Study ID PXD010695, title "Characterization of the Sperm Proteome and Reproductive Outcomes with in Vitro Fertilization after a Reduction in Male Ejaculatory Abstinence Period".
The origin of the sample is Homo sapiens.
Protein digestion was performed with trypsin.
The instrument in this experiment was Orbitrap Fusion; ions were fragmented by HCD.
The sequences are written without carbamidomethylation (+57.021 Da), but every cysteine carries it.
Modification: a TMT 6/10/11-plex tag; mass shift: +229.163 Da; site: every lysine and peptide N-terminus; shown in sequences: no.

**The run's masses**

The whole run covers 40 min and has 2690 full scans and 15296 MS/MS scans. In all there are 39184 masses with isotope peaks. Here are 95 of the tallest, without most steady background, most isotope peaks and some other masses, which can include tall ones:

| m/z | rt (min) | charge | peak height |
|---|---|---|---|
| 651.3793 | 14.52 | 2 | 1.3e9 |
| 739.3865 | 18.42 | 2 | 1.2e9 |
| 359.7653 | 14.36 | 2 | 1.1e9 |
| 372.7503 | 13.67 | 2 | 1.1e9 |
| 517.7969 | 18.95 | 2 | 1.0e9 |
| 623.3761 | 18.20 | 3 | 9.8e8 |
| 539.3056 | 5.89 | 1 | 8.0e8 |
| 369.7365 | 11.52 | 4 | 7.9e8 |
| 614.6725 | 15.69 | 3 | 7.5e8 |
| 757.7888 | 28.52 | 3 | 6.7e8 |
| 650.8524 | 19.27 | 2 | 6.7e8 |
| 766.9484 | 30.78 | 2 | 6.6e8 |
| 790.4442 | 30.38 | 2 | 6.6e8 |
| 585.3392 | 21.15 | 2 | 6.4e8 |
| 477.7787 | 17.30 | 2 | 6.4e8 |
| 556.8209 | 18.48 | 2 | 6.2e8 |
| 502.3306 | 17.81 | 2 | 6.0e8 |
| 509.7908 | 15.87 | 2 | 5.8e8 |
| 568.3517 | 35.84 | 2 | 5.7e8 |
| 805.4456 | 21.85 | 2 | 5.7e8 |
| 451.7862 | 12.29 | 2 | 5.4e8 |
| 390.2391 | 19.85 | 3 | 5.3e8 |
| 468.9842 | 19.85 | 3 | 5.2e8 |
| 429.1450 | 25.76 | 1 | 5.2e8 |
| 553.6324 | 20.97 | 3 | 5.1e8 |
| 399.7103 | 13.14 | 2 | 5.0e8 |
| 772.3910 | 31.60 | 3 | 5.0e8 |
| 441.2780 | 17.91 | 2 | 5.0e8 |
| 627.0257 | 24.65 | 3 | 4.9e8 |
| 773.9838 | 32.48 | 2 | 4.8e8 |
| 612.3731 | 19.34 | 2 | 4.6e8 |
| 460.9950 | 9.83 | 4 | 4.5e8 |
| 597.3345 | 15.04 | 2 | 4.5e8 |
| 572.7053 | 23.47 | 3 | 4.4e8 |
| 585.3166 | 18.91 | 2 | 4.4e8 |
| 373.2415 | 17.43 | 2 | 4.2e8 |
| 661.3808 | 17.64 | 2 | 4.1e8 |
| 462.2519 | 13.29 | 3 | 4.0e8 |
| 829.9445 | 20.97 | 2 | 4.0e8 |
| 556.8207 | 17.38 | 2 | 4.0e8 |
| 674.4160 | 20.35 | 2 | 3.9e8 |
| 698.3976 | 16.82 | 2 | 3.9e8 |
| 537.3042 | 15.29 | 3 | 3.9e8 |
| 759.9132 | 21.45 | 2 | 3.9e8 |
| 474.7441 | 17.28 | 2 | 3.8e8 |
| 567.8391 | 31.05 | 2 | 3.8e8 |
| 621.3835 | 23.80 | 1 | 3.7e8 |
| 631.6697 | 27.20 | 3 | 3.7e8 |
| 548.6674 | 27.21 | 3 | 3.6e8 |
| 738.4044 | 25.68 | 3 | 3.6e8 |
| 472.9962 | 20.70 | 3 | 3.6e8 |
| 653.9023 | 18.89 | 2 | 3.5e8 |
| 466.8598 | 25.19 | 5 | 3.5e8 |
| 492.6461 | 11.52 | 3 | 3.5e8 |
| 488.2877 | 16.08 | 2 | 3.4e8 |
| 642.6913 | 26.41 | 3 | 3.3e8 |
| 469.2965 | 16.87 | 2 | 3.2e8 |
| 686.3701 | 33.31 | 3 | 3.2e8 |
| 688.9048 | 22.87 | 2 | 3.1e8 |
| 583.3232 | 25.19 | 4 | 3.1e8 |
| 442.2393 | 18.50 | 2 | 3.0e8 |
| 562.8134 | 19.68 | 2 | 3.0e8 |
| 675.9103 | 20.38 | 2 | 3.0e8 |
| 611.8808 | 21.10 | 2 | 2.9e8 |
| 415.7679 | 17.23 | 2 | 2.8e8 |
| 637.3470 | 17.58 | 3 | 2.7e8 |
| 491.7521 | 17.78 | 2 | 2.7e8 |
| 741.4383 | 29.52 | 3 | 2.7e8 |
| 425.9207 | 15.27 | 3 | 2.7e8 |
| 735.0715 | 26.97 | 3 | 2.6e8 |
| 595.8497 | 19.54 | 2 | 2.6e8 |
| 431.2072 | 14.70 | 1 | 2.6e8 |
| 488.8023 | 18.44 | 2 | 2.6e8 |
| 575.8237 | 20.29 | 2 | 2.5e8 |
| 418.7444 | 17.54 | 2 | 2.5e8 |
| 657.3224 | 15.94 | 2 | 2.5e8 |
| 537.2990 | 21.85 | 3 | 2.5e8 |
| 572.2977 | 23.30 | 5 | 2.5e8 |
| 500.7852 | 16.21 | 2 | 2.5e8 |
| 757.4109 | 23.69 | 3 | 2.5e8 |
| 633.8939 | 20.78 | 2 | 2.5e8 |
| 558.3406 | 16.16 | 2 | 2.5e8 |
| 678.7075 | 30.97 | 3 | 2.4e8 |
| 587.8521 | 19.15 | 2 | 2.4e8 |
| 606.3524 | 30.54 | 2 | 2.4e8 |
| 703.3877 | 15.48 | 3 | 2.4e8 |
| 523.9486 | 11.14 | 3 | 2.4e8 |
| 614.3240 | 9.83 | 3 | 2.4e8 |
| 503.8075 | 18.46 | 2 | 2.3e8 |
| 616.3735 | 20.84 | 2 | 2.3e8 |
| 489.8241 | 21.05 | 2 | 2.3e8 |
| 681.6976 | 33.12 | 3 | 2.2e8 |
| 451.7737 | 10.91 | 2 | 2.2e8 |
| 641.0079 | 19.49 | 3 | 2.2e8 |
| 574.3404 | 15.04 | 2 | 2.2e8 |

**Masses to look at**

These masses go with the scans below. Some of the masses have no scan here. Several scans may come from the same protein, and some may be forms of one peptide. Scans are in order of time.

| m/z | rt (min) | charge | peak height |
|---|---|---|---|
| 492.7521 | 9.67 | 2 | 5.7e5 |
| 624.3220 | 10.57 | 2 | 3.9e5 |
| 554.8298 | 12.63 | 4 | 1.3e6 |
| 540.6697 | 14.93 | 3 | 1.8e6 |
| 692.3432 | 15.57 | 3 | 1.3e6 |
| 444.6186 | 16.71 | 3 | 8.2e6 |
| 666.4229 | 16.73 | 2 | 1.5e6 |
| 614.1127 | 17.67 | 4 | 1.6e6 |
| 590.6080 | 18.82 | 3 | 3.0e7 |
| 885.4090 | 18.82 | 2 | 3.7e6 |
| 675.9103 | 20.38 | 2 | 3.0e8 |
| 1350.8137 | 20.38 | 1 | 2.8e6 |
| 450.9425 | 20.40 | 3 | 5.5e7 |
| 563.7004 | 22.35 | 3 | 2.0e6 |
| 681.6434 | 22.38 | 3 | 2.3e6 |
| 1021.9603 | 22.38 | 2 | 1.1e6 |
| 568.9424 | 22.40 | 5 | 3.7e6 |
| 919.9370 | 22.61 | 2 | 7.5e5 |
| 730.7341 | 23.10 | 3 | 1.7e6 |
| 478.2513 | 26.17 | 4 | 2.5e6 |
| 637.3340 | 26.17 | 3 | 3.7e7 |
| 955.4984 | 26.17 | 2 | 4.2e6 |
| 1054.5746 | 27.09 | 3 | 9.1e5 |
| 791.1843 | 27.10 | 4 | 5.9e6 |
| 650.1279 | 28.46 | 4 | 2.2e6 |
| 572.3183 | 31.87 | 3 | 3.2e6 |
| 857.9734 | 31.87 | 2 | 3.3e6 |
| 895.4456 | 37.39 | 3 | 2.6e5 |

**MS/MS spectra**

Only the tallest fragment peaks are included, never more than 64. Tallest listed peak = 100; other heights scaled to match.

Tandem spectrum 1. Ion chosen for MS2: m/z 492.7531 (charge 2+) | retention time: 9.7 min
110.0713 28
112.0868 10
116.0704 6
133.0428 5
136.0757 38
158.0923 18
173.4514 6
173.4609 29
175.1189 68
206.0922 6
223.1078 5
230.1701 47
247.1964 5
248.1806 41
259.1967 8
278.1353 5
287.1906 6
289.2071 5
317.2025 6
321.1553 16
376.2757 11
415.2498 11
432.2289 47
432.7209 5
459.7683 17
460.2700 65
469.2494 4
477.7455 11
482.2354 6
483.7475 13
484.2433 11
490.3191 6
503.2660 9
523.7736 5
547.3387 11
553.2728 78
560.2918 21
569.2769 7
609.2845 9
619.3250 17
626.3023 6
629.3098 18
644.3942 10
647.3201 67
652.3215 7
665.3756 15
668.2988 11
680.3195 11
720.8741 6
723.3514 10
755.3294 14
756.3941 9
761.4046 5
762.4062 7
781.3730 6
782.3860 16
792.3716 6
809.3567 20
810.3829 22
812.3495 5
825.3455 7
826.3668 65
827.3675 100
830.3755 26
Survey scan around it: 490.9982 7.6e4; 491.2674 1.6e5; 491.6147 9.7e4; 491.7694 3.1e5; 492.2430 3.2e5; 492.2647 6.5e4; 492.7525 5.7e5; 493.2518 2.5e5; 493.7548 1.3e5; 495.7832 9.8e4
Marked peaks:
- imm. R-17, 112.0868
- imm. Y, 136.0757
- y1-17, 158.0923
- y1, 175.1189
- cleaved tag, 230.1701
- a1, 289.2071
- b1, 317.2025
- y2-17, 321.1553
- b2, 432.2289
- y4, 482.2354
- p-18^2, 483.7475
- b3, 503.2660
- y5, 553.2728
- b4, 560.2918
- a5, 619.3250
- b5-18, 629.3098
- b5, 647.3201
- y6, 668.2988
- a6, 782.3860
- b6-18, 792.3716
- b6, 810.3829
Ranking:
- SDAGSYR (99%)
From: Hemicentin-2 (HMCN2, Q8NDA2) (or a close relative)

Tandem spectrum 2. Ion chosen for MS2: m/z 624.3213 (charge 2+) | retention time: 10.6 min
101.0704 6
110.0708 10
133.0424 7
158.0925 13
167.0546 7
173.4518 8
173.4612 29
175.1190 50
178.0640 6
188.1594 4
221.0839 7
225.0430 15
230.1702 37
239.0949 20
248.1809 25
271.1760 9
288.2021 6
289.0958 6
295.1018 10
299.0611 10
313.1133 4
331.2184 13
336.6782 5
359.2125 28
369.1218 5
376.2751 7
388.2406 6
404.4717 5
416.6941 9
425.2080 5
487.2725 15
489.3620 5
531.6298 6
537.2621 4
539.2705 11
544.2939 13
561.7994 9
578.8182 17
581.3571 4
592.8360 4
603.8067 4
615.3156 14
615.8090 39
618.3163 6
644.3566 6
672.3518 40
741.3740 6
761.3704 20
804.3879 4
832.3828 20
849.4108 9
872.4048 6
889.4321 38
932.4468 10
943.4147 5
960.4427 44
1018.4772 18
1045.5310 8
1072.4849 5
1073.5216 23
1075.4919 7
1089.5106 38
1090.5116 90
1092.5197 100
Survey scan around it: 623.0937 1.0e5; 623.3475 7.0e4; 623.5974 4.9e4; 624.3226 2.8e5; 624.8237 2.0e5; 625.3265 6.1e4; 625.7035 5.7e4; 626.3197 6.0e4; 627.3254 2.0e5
Marked peaks:
- imm. Q, 101.0704
- imm. C(cam), 133.0424
- y1-17, 158.0925
- y1, 175.1190
- cleaved tag, 230.1702
- y2-17, 271.1760
- y2, 288.2021
- a1, 331.2184
- b1, 359.2125
- b2, 487.2725
- b3, 544.2939
- p-18^2, 615.3156
- p-17^2, 615.8090
- a4, 644.3566
- b4, 672.3518
- y6, 761.3704
- a5, 804.3879
- b5, 832.3828
- y7-17, 872.4048
- y7, 889.4321
- a6, 932.4468
- b6-17, 943.4147
- b6, 960.4427
- a7, 1045.5310
- b7, 1073.5216
Ranking:
- EQGQCQLR (99%)
From: Coiled-coil domain-containing protein 157 (CCDC157, Q569K6)

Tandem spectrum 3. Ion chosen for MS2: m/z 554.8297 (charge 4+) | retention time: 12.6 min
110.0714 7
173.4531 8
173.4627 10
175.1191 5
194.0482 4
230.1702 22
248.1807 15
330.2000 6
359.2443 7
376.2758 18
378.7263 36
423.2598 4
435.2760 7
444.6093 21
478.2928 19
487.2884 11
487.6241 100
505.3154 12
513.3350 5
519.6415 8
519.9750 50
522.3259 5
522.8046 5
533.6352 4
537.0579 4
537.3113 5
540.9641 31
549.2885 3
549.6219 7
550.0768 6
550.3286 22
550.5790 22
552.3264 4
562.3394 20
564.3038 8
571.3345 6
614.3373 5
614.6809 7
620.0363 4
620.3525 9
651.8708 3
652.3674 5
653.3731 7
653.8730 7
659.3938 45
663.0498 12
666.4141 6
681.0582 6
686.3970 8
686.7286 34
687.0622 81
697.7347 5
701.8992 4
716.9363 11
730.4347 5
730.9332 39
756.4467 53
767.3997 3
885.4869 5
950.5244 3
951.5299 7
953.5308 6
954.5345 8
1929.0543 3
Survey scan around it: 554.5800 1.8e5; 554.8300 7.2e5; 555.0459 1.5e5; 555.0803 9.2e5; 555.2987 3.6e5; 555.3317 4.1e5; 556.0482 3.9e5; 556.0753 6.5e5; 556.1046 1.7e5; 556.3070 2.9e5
Marked peaks:
- cleaved tag, 230.1702
- y4^2, 330.2000
- y1, 376.2758
- y5^2, 378.7263
- b3^2, 423.2598
- b5^3, 444.6093
- b6^3, 487.6241
- y2, 505.3154
- b7^3, 519.9750
- p-18^4, 550.3286
- p-18^4+i, 550.5790
- b8^3, 552.3264
- y3, 562.3394
- b9^3, 571.3345
- y10^3, 620.0363
- y4, 659.3938
- b5^2, 666.4141
- y8^2, 686.3970
- b6^2, 730.9332
- y5, 756.4467
- y6, 885.4869
Ranking:
- EKEKEEPPGEK (99%)
From: Mitochondrial inner membrane m-AAA protease component AFG3L2 (AFG3L2, Q9Y4W6)

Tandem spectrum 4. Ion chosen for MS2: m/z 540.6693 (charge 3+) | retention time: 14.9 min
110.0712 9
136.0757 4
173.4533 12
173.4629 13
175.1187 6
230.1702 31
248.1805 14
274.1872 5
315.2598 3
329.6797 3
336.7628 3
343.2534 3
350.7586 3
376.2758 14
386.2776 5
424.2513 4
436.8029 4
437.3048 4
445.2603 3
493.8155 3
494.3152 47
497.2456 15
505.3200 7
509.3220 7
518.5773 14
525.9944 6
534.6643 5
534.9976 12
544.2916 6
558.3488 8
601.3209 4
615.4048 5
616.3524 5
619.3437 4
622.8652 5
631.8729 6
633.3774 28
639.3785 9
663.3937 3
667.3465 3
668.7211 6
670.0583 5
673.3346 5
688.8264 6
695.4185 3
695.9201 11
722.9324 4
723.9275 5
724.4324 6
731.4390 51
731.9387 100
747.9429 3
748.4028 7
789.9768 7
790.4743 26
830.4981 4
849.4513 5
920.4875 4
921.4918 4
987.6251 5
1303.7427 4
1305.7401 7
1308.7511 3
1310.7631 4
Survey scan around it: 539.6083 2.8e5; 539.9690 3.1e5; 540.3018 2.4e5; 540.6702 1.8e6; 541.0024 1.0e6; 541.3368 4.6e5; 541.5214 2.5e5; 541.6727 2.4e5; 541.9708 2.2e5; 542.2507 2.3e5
Marked peaks:
- cleaved tag, 230.1702
- a1, 315.2598
- b1, 343.2534
- b2^2, 350.7586
- y1, 376.2758
- b3^2, 386.2776
- b4^2, 436.8029
- b4^2+i, 437.3048
- b5^2, 494.3152
- y2, 505.3200
- p-18^3, 534.6643
- p-17^3, 534.9976
- b6^2, 558.3488
- y3-17, 616.3524
- b7^2, 622.8652
- y3, 633.3774
- y7^2, 639.3785
- y4, 748.4028
- y5, 849.4513
- y6, 920.4875
- y6+i, 921.4918
- b5, 987.6251
Ranking:
- LKATDQEK (99%)
From: Kinesin-1 heavy chain (KIF5B, P33176)

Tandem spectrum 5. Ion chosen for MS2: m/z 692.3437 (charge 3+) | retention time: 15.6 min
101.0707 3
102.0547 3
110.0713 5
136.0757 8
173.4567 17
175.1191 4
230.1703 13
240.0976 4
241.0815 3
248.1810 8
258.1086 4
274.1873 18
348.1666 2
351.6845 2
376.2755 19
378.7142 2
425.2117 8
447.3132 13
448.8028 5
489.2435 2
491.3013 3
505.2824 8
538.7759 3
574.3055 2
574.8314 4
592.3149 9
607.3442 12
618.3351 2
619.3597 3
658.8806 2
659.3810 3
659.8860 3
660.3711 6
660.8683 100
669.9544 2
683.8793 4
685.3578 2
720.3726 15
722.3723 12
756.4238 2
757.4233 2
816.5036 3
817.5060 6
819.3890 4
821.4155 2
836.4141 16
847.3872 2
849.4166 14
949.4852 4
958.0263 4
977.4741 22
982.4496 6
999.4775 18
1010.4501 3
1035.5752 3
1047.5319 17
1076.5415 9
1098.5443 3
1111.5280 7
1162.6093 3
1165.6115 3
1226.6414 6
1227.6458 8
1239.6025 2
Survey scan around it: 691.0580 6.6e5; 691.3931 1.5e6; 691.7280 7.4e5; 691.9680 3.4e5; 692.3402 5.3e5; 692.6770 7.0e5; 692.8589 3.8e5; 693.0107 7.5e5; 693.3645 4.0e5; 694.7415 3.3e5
Marked peaks:
- imm. Q, 101.0707
- imm. E, 102.0547
- imm. Y, 136.0757
- cleaved tag, 230.1703
- y1, 376.2755
- y2, 447.3132
- b3, 505.2824
- b4-18, 574.3055
- b4, 592.3149
- y3, 607.3442
- b5, 720.3726
- y4, 722.3723
- y5-17, 819.3890
- a6, 821.4155
- y5, 836.4141
- b6, 849.4166
- a7, 949.4852
- b7, 977.4741
- y6-17, 982.4496
- y6, 999.4775
- b8, 1076.5415
- y7, 1098.5443
- b9, 1239.6025
Ranking:
- SSTSQEQVYNDCAK (99%)
From: Kinesin-1 heavy chain (KIF5B, P33176)

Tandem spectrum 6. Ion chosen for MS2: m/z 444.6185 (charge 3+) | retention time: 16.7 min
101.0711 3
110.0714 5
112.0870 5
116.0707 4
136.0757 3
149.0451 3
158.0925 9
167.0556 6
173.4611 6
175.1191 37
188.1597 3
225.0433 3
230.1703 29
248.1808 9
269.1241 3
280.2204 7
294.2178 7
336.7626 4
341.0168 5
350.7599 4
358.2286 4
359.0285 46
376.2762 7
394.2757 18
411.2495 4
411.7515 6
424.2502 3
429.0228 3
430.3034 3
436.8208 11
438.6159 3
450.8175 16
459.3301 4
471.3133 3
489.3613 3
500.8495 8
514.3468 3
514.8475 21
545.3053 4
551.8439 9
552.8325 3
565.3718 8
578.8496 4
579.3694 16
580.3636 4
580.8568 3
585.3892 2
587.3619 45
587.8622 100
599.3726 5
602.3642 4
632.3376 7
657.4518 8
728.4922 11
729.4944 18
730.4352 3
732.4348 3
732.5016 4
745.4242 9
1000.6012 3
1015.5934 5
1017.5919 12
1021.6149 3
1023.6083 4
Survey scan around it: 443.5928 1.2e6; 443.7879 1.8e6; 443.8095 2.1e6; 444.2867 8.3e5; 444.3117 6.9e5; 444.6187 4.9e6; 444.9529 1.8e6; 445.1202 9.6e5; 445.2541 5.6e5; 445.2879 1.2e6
Marked peaks:
- imm. Q, 101.0711
- imm. R-17, 112.0870
- y1-17, 158.0925
- y1, 175.1191
- cleaved tag, 230.1703
- b1^2, 294.2178
- b2^2, 350.7599
- b3^2, 394.2757
- p-18^3, 438.6159
- b4^2, 450.8175
- b5^2, 514.8475
- y4, 545.3053
- b6^2, 579.3694
- y5, 632.3376
- y6, 745.4242
Ranking:
- KLSLQER (99%)
From: Calcium/calmodulin-dependent protein kinase kinase 2 (CAMKK2, Q96RR4) (or a close relative)

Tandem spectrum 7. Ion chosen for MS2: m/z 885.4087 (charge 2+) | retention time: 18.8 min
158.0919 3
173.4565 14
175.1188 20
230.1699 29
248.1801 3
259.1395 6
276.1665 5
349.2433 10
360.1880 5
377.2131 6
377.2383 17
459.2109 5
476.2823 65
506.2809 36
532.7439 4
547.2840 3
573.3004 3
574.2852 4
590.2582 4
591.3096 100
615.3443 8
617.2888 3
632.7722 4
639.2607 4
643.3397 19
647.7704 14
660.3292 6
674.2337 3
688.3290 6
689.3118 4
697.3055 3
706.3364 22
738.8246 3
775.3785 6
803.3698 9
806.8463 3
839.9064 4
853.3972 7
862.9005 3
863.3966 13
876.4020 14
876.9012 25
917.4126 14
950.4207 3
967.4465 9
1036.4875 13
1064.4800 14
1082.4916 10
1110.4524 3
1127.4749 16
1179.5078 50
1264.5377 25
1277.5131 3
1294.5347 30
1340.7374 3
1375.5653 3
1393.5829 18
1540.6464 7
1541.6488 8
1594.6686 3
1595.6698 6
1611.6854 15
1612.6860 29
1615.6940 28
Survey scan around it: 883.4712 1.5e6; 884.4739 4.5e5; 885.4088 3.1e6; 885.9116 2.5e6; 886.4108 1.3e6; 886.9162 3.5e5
Marked peaks:
- y1-17, 158.0919
- y1, 175.1188
- cleaved tag, 230.1699
- y2-17, 259.1395
- y2, 276.1665
- a1, 349.2433
- y3-17, 360.1880
- y3, 377.2131
- b1, 377.2383
- y4, 476.2823
- b2, 506.2809
- b6^2, 532.7439
- y5-18, 573.3004
- y5-17, 574.2852
- b7^2, 590.2582
- y5, 591.3096
- a3, 615.3443
- y10^2, 632.7722
- b8-17^2, 639.2607
- b3, 643.3397
- b8^2, 647.7704
- y6-18, 688.3290
- y6-17, 689.3118
- b9^2, 697.3055
- y6, 706.3364
- b10-18^2, 738.8246
- a4, 775.3785
- b4, 803.3698
- y7, 853.3972
- p-18^2, 876.4020
- p-17^2, 876.9012
- b5, 917.4126
- y8-17, 950.4207
- y8, 967.4465
- a6, 1036.4875
- b6, 1064.4800
- y9-17, 1110.4524
- y9, 1127.4749
- b7, 1179.5078
- y10, 1264.5377
- b8-17, 1277.5131
- b8, 1294.5347
- y11-18, 1375.5653
Ranking:
- FEHCNFN[Deamidated]DVTTR (99%)
From: CD59 glycoprotein (CD59, P13987)

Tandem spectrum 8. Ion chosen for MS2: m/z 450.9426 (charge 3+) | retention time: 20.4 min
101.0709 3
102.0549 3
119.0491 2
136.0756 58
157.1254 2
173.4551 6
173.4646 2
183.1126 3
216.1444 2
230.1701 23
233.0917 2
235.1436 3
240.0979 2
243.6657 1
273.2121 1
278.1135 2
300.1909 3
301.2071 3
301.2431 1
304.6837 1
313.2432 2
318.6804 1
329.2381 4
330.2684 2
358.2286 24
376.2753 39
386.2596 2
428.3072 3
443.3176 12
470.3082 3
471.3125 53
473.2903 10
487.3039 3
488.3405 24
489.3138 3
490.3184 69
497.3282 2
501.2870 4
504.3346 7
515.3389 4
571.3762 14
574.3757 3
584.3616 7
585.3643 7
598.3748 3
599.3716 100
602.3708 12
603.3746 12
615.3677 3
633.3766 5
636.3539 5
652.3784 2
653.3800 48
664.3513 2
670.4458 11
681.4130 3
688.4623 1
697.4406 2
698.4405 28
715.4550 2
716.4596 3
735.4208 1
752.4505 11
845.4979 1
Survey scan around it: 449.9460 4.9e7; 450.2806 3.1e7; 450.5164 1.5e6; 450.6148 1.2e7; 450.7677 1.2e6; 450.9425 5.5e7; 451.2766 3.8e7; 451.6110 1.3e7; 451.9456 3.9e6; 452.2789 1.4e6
Marked peaks:
- imm. Q, 101.0709
- imm. Y, 136.0756
- cleaved tag, 230.1701
- a1, 273.2121
- internal-YN, 278.1135
- b1, 301.2071
- y3-17^2, 318.6804
- b2, 358.2286
- y1, 376.2753
- a3, 443.3176
- b3, 471.3125
- y2-17, 473.2903
- y2, 490.3184
- a4, 571.3762
- b4, 599.3716
- y3-17, 636.3539
- y3, 653.3800
- a5, 670.4458
- b5-17, 681.4130
- b5, 698.4405
- y4-17, 735.4208
- y4, 752.4505
Ranking:
- AGLQVYNK (99%)
From: CD59 glycoprotein (CD59, P13987)
Probable second peptide in the scan: VVSSIEQK/3 at m/z 449.95, with b2 428.3072, y2 504.3346, b3 515.3389, b4 602.3708, y3 633.3766, b5 715.4550

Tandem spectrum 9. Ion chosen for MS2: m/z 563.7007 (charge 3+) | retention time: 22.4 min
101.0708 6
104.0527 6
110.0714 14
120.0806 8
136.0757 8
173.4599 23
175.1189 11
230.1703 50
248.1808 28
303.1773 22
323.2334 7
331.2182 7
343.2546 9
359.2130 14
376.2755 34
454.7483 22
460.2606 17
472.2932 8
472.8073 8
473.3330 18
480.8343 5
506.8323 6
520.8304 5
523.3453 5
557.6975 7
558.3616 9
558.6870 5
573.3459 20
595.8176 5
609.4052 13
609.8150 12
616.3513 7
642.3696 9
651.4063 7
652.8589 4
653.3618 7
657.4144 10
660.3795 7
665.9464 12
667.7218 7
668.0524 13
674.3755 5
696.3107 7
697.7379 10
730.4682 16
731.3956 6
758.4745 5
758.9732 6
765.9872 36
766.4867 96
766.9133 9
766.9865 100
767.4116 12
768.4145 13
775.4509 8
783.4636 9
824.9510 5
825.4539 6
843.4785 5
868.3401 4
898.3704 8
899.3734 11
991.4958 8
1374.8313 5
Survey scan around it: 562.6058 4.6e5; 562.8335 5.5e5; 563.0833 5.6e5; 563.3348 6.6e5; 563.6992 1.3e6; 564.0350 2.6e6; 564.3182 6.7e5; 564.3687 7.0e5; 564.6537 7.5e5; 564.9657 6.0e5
Marked peaks:
- cleaved tag, 230.1703
- a1, 331.2182
- b1, 359.2130
- y1, 376.2755
- b2, 472.2932
- y4^2, 480.8343
- p-18^3, 557.6975
- y7^2, 609.4052
- b4, 616.3513
- b8^2, 657.4144
- y8^2, 665.9464
- b6, 843.4785
Ranking:
- EIGSINLKK (90%)
From: Translocation protein SEC63 homolog (SEC63, Q9UGP8)
Probable second peptide in the scan: TELSQSDMFDQR/3 at m/z 562.60, with y1 175.1189, y2 303.1773, b2 460.2606, b3 573.3459, b4 660.3795, y5 696.3107, y7 898.3704

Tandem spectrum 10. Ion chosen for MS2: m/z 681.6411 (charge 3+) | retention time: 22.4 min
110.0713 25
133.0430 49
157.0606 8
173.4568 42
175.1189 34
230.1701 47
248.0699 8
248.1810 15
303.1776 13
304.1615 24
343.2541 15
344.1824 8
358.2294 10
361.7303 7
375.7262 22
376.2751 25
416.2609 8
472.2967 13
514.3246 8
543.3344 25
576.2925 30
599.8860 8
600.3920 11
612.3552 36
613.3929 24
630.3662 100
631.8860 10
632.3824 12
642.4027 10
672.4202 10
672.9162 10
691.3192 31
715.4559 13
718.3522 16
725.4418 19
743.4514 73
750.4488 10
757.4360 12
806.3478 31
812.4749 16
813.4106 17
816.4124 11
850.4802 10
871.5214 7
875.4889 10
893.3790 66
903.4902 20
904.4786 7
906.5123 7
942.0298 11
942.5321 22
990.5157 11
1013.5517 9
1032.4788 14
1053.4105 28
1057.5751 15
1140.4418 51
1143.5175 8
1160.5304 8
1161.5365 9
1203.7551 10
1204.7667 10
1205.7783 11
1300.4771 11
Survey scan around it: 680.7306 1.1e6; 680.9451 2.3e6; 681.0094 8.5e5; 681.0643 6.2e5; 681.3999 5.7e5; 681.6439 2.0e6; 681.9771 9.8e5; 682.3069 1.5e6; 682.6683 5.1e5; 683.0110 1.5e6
Marked peaks:
- imm. C(cam), 133.0430
- y1, 175.1189
- cleaved tag, 230.1701
- internal-CS, 248.0699
- y2, 303.1776
- b1, 343.2541
- y3, 416.2609
- b2, 472.2967
- b3, 543.3344
- y4, 576.2925
- b4-18, 612.3552
- b4, 630.3662
- y5, 691.3192
- a5, 715.4559
- b5-18, 725.4418
- b5, 743.4514
- y6, 806.3478
- y7, 893.3790
- b7, 990.5157
- y8, 1053.4105
- y9, 1140.4418
- y10, 1300.4771
Ranking:
- LEASLCSCSDDCLQR (99%)
From: Ectonucleotide pyrophosphatase/phosphodiesterase family member 3 (ENPP3, O14638)

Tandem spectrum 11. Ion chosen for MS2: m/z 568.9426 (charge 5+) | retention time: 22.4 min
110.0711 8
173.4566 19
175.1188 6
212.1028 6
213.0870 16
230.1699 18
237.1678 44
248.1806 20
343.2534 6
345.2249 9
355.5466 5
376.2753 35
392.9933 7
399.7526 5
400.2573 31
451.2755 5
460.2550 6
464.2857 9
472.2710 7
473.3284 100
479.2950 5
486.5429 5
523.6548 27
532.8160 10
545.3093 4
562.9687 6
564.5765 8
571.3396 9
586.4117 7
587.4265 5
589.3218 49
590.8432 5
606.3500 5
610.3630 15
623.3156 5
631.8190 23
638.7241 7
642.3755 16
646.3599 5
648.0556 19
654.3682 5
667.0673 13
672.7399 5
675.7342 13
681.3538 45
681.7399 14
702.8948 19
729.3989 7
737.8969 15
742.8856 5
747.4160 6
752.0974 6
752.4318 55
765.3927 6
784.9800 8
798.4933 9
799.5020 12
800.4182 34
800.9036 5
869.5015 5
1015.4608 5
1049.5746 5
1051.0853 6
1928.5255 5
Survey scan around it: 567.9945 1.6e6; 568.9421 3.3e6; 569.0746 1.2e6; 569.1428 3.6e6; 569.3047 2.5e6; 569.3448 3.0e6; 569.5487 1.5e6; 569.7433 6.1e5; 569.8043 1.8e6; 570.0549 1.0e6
Marked peaks:
- imm. H, 110.0711
- internal-PD, 213.0870
- cleaved tag, 230.1699
- y2^2, 237.1678
- b5^3, 355.5466
- y1, 376.2753
- y5^2, 399.7526
- b3^2, 400.2573
- b4^2, 464.2857
- y2, 473.3284
- b7^3, 523.6548
- b5^2, 532.8160
- y3, 586.4117
- b1, 587.4265
- b6^2, 606.3500
- b9^3, 610.3630
- b10^3, 648.0556
- b11^3, 681.7399
- y15^3, 752.0974
- b13^3, 752.4318
- b7^2, 784.9800
- y5, 798.4933
- b3, 799.5020
Ranking:
- KPDQHFKPYLTPDLPK (99%)
From: Ectonucleotide pyrophosphatase/phosphodiesterase family member 3 (ENPP3, O14638)

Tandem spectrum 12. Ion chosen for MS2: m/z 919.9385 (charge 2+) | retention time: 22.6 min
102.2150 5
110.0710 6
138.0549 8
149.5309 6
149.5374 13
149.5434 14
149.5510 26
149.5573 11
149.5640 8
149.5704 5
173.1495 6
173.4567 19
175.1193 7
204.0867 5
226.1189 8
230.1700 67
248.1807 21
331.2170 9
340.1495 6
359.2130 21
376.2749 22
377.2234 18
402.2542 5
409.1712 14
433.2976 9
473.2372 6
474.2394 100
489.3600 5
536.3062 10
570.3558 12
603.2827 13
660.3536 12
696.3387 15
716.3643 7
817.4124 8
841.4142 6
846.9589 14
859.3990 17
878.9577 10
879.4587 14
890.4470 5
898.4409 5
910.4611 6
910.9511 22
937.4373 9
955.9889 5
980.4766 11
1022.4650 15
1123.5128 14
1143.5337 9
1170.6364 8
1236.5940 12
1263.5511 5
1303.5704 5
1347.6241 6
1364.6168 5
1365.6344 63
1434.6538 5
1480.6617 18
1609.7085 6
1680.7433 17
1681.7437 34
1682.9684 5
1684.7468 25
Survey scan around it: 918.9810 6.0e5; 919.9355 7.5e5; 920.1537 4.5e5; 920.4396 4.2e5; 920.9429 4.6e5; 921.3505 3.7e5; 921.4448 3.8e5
Marked peaks:
- cleaved tag, 230.1700
- a1, 331.2170
- b1, 359.2130
- y1, 376.2749
- b2, 474.2394
- y2, 536.3062
- b3, 603.2827
- y3, 696.3387
- b4, 716.3643
- b5, 817.4124
- y4, 859.3990
- b6, 980.4766
- y5, 1022.4650
- y6, 1123.5128
- b7, 1143.5337
- y7, 1236.5940
- b8, 1303.5704
- y8-18, 1347.6241
- y8, 1365.6344
- y9, 1480.6617
Ranking:
- EN[Deamidated]ELTYYCCK (99%)
From: CD59 glycoprotein (CD59, P13987)

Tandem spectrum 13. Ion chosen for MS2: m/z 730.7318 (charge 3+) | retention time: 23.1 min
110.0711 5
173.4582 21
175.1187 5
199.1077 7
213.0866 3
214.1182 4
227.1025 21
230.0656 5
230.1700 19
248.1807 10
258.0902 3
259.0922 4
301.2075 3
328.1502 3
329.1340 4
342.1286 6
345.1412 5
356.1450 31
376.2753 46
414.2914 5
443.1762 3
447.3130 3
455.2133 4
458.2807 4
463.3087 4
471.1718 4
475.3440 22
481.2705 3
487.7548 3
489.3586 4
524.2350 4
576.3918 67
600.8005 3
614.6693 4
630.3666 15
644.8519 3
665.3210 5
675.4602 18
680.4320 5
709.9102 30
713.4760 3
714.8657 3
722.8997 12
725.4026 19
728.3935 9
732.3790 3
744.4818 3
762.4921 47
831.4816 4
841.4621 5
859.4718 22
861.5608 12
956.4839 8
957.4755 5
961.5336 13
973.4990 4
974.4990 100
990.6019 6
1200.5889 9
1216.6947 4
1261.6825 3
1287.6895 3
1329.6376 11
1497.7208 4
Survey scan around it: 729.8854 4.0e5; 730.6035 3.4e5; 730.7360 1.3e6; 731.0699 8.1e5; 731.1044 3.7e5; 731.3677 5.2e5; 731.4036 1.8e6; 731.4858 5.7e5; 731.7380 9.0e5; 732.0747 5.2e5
Marked peaks:
- internal-PE-28, 199.1077
- internal-DP, 213.0866
- internal-PE, 227.1025
- cleaved tag, 230.1700
- internal-EE, 259.0922
- b1, 301.2075
- internal-DPE, 342.1286
- internal-TQD, 345.1412
- internal-PEE, 356.1450
- y1, 376.2753
- b2, 414.2914
- internal-PEEV, 455.2133
- internal-DPEE, 471.1718
- y2, 475.3440
- y3, 576.3918
- b4, 630.3666
- y4, 675.4602
- y5-18, 744.4818
- y5, 762.4921
- a6, 831.4816
- b6-18, 841.4621
- b6, 859.4718
- y6, 861.5608
- b7-18, 956.4839
- b7-17, 957.4755
- b7, 974.4990
- y7, 990.6019
- b9, 1200.5889
- y9, 1216.6947
- b10, 1329.6376
- b12-18, 1497.7208
Ranking:
- ALSETQDPEEVSVTVK (99%)
From: Clathrin heavy chain 1 (CLTC, Q00610)

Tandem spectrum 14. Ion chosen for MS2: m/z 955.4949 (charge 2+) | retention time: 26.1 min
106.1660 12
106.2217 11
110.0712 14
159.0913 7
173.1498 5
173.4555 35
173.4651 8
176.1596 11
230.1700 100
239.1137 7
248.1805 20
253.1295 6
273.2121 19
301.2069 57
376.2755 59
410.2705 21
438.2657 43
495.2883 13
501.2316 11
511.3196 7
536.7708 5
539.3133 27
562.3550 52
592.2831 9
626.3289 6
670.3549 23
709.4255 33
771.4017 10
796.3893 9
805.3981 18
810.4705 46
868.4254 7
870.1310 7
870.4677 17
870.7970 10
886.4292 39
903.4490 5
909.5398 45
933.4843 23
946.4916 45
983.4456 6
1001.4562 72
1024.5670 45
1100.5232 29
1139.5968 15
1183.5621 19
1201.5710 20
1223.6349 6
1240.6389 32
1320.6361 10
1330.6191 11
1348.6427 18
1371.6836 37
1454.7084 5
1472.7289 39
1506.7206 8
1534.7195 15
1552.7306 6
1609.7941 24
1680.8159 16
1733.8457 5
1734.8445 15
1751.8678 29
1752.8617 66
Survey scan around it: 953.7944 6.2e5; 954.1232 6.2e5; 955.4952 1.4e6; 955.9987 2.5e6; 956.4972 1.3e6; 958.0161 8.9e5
Marked peaks:
- imm. H, 110.0712
- imm. W, 159.0913
- cleaved tag, 230.1700
- internal-HT, 239.1137
- a1, 273.2121
- b1, 301.2069
- y1, 376.2755
- a2, 410.2705
- b2, 438.2657
- b7^2, 501.2316
- a3, 511.3196
- b3, 539.3133
- y2, 562.3550
- b9-18^2, 592.2831
- b4, 670.3549
- y3, 709.4255
- b5, 771.4017
- y11-18^2, 796.3893
- y11^2, 805.3981
- y4, 810.4705
- b6-18, 868.4254
- b6, 886.4292
- y5, 909.5398
- p-18^2, 946.4916
- b7-18, 983.4456
- b7, 1001.4562
- y6, 1024.5670
- b8, 1100.5232
- y7, 1139.5968
- b9-18, 1183.5621
- b9, 1201.5710
- y8, 1240.6389
- b10-18, 1330.6191
- b10, 1348.6427
- y9, 1371.6836
- y10-18, 1454.7084
- y10, 1472.7289
- a11, 1506.7206
- b11, 1534.7195
- y11, 1609.7941
Ranking:
- AHTMTDDVTFWK (99%)
From: Clathrin heavy chain 1 (CLTC, Q00610)

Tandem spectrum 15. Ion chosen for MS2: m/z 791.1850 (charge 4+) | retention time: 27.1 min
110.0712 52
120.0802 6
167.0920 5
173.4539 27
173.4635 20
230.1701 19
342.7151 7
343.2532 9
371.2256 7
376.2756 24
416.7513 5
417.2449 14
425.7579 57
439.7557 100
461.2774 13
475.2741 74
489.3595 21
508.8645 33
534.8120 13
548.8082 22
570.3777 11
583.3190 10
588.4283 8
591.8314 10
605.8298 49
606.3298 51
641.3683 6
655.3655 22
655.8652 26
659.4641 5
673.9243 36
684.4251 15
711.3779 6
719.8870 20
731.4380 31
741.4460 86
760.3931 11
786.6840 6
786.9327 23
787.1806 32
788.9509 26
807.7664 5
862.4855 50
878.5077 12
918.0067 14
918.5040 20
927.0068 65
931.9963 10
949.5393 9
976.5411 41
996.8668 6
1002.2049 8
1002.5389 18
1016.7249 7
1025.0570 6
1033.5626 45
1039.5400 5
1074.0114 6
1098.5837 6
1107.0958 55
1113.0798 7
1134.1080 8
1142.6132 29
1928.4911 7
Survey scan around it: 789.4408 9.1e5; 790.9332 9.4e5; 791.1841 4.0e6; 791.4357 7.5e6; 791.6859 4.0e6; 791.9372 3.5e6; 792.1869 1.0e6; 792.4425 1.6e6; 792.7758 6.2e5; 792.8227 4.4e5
Marked peaks:
- imm. H, 110.0712
- imm. F, 120.0802
- cleaved tag, 230.1701
- b1, 343.2532
- y1, 376.2756
- b6^2, 439.7557
- b7^2, 475.2741
- y2, 489.3595
- y5^2, 508.8645
- b8^2, 548.8082
- b3, 570.3777
- y3, 588.4283
- b9^2, 605.8298
- b9^2+i, 606.3298
- b10^2, 655.3655
- b10^2+i, 655.8652
- y4, 659.4641
- y8^2, 673.9243
- b4, 684.4251
- b11-17^2, 711.3779
- b11^2, 719.8870
- y9^2, 731.4380
- b5, 741.4460
- p-18^4, 786.6840
- p-17^4, 786.9327
- p-17^4+i, 787.1806
- y10^2, 788.9509
- y17^3, 807.7664
- y11^2, 862.4855
- b6, 878.5077
- y12-18^2, 918.0067
- y12-18^2+i, 918.5040
- y12^2, 927.0068
- b7, 949.5393
- y13^2, 976.5411
- y5, 1016.7249
- y14-17^2, 1025.0570
- y14^2, 1033.5626
- y15-17^2, 1098.5837
- y15^2, 1107.0958
- y16-17^2, 1134.1080
- y16^2, 1142.6132
Ranking:
- ILNNGHAFNVEFDDSQDKAVLK (99%)
From: Carbonic anhydrase 2 (CA2, P00918)

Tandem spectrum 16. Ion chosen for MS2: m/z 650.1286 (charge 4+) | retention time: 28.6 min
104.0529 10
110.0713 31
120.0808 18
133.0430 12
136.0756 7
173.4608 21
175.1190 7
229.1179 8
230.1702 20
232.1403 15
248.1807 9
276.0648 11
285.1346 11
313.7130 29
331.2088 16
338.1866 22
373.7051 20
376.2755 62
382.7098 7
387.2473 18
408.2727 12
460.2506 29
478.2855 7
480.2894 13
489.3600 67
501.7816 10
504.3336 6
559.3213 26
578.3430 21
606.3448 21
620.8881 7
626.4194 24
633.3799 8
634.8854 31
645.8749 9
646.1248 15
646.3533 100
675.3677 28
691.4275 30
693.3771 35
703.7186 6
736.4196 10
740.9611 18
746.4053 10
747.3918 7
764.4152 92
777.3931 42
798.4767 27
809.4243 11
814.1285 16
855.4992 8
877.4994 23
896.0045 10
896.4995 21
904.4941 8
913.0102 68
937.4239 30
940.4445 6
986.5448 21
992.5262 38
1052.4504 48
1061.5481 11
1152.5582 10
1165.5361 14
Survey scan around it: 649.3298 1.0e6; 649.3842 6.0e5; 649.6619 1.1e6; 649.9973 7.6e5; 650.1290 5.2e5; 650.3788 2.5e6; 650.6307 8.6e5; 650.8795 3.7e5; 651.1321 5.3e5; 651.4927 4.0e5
Marked peaks:
- imm. H, 110.0713
- imm. F, 120.0808
- cleaved tag, 230.1702
- y3^2, 313.7130
- y1, 376.2755
- y4^2, 387.2473
- b3^2, 408.2727
- y2, 489.3600
- y6^2, 501.7816
- b6^2, 578.3430
- y3, 626.4194
- b7^2, 634.8854
- p-17^4, 645.8749
- p-17^4+i, 646.1248
- b8^2, 691.4275
- b14^3, 703.7186
- b9^2, 740.9611
- b10^2, 798.4767
- b11^2, 855.4992
- b12-17^2, 904.4941
- b12^2, 913.0102
- b13^2, 986.5448
Ranking:
- DLKPENILVDNDFHIK (99%)
From: Receptor-interacting serine/threonine-protein kinase 1 (RIPK1, Q13546)

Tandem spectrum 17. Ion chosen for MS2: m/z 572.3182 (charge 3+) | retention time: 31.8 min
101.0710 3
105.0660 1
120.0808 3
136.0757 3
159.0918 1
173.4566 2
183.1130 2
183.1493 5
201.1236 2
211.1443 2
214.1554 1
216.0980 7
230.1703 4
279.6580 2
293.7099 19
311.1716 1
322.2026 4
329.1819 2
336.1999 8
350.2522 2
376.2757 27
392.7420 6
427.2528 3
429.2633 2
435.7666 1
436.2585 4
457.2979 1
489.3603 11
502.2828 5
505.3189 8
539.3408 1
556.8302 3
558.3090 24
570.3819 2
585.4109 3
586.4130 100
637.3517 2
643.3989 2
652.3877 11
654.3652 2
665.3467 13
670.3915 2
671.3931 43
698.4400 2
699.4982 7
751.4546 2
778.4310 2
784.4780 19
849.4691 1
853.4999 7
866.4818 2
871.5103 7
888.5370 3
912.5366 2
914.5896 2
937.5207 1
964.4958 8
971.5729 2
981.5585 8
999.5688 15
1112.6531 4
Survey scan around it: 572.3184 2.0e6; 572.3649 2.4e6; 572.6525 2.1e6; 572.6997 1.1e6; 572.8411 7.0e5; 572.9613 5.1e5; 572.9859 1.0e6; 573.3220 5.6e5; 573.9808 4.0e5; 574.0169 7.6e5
Marked peaks:
- imm. F, 120.0808
- imm. Y, 136.0757
- cleaved tag, 230.1703
- y1, 376.2757
- b3, 502.2828
- y2, 505.3189
- a4, 637.3517
- y3, 652.3877
- b4, 665.3467
- y4, 751.4546
- b5, 778.4310
- b6, 849.4691
- y5, 866.4818
- y6, 937.5207
- b7, 964.4958
Ranking:
- GTNYLADVFEK (99%)
From: Protein S100-A7 (S100A7, P31151)

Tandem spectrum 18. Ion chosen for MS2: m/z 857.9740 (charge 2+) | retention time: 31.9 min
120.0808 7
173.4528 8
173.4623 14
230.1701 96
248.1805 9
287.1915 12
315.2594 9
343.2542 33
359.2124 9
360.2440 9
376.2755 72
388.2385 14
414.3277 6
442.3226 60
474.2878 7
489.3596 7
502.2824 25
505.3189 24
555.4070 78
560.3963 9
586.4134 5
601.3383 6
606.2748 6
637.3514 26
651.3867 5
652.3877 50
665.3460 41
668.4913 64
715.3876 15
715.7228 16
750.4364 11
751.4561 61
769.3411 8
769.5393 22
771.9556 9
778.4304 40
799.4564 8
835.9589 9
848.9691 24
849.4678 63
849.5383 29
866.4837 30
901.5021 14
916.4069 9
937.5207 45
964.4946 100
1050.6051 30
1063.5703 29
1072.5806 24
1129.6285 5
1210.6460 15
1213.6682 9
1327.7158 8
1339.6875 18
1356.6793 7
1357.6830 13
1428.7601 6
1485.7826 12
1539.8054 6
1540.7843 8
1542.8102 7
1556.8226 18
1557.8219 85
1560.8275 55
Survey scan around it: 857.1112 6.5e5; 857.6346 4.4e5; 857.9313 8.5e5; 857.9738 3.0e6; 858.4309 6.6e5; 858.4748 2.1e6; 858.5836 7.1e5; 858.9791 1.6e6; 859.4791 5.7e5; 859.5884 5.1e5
The same neutral mass as scan 17, at another charge and at about the same time. Shared peaks include scan 17's b6, b7, y1, y2, y3, y4, y5 and y6.
Marked peaks:
- imm. F, 120.0808
- cleaved tag, 230.1701
- b1, 287.1915
- a2, 360.2440
- y1, 376.2755
- b2, 388.2385
- a3, 474.2878
- b3, 502.2824
- y2, 505.3189
- a4, 637.3514
- y3, 652.3877
- b4, 665.3460
- a5, 750.4364
- y4, 751.4561
- b5, 778.4304
- p-18^2, 848.9691
- b6, 849.4678
- y5, 866.4837
- y6, 937.5207
- b7, 964.4946
- y7, 1050.6051
- b8, 1063.5703
- y8, 1213.6682
- y9, 1327.7158
- y10, 1428.7601
Ranking:
- GTNYLADVFEK (99%)
From: Protein S100-A7 (S100A7, P31151)

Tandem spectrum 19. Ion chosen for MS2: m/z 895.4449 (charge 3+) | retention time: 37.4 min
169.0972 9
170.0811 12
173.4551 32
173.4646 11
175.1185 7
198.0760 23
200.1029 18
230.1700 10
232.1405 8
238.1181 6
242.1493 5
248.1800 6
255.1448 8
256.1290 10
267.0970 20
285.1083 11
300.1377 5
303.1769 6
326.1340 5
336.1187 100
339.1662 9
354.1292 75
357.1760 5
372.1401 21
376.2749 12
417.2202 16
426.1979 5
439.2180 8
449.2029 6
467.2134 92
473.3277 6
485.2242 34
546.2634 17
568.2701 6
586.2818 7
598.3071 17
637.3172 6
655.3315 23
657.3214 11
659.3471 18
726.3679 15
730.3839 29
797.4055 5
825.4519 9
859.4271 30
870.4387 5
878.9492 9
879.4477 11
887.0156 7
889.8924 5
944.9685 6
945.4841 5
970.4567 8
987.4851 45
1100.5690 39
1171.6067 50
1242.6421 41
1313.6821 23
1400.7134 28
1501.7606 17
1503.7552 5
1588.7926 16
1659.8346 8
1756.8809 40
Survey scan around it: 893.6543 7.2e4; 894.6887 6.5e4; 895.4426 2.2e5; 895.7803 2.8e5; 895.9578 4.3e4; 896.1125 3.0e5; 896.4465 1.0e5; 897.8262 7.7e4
Marked peaks: no ion series assigned
Ranking: unidentified

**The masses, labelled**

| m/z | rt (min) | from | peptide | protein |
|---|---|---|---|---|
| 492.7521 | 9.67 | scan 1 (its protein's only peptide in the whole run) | SDAGSYR | HMCN2 (or a close relative) (rests on one peptide) |
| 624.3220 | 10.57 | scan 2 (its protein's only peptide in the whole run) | EQGQCQLR | CCDC157 (rests on one peptide) |
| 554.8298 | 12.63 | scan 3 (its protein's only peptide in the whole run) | EKEKEEPPGEK | AFG3L2 (rests on one peptide) |
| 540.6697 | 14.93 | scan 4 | LKATDQEK | KIF5B |
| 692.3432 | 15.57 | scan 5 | SSTSQEQVYNDCAK | KIF5B |
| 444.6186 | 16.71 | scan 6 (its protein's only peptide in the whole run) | KLSLQER | CAMKK2 (or a close relative) (rests on one peptide) |
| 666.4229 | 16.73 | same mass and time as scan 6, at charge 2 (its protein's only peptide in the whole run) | KLSLQER | CAMKK2 (or a close relative) (rests on one peptide) |
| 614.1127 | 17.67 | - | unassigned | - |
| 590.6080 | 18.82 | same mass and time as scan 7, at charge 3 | FEHCNFN[Deamidated]DVTTR | CD59 |
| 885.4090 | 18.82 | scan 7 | FEHCNFN[Deamidated]DVTTR | CD59 |
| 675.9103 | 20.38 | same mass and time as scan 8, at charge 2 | AGLQVYNK | CD59 |
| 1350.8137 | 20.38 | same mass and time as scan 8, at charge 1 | AGLQVYNK | CD59 |
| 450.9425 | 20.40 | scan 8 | AGLQVYNK | CD59 |
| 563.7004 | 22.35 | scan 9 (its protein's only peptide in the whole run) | EIGSINLKK | SEC63 (rests on one peptide) |
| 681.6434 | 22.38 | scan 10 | LEASLCSCSDDCLQR | ENPP3 |
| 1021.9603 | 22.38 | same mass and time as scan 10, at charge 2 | LEASLCSCSDDCLQR | ENPP3 |
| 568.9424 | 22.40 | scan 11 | KPDQHFKPYLTPDLPK | ENPP3 |
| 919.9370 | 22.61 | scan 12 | EN[Deamidated]ELTYYCCK | CD59 |
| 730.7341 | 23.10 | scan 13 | ALSETQDPEEVSVTVK | CLTC |
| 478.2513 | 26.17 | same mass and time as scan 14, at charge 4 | AHTMTDDVTFWK | CLTC |
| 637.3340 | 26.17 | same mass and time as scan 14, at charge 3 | AHTMTDDVTFWK | CLTC |
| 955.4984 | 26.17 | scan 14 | AHTMTDDVTFWK | CLTC |
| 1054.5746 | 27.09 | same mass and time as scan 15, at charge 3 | ILNNGHAFNVEFDDSQDKAVLK | CA2 |
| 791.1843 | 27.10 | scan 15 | ILNNGHAFNVEFDDSQDKAVLK | CA2 |
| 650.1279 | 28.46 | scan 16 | DLKPENILVDNDFHIK | RIPK1 |
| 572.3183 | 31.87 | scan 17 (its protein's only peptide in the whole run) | GTNYLADVFEK | S100A7 (rests on one peptide) |
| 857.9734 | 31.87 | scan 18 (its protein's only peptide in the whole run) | GTNYLADVFEK | S100A7 (rests on one peptide) |
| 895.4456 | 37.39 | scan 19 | unassigned | - |

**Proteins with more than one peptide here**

- Scans 4 and 5: 2 peptides of Kinesin-1 heavy chain (KIF5B, P33176). These scans cover residues 54-67 and 754-761 of its 963 residues.
- Scans 7, 8 and 12: 3 peptides of CD59 glycoprotein (CD59, P13987). These scans cover residues 56-63, 67-78 and 81-90 of its 128 residues.
- Scans 10 and 11: 2 peptides of Ectonucleotide pyrophosphatase/phosphodiesterase family member 3 (ENPP3, O14638). These scans cover residues 108-122 and 431-446 of its 875 residues.
- Scans 13 and 14: 2 peptides of Clathrin heavy chain 1 (CLTC, Q00610). These scans cover residues 101-112 and 978-993 of its 1675 residues.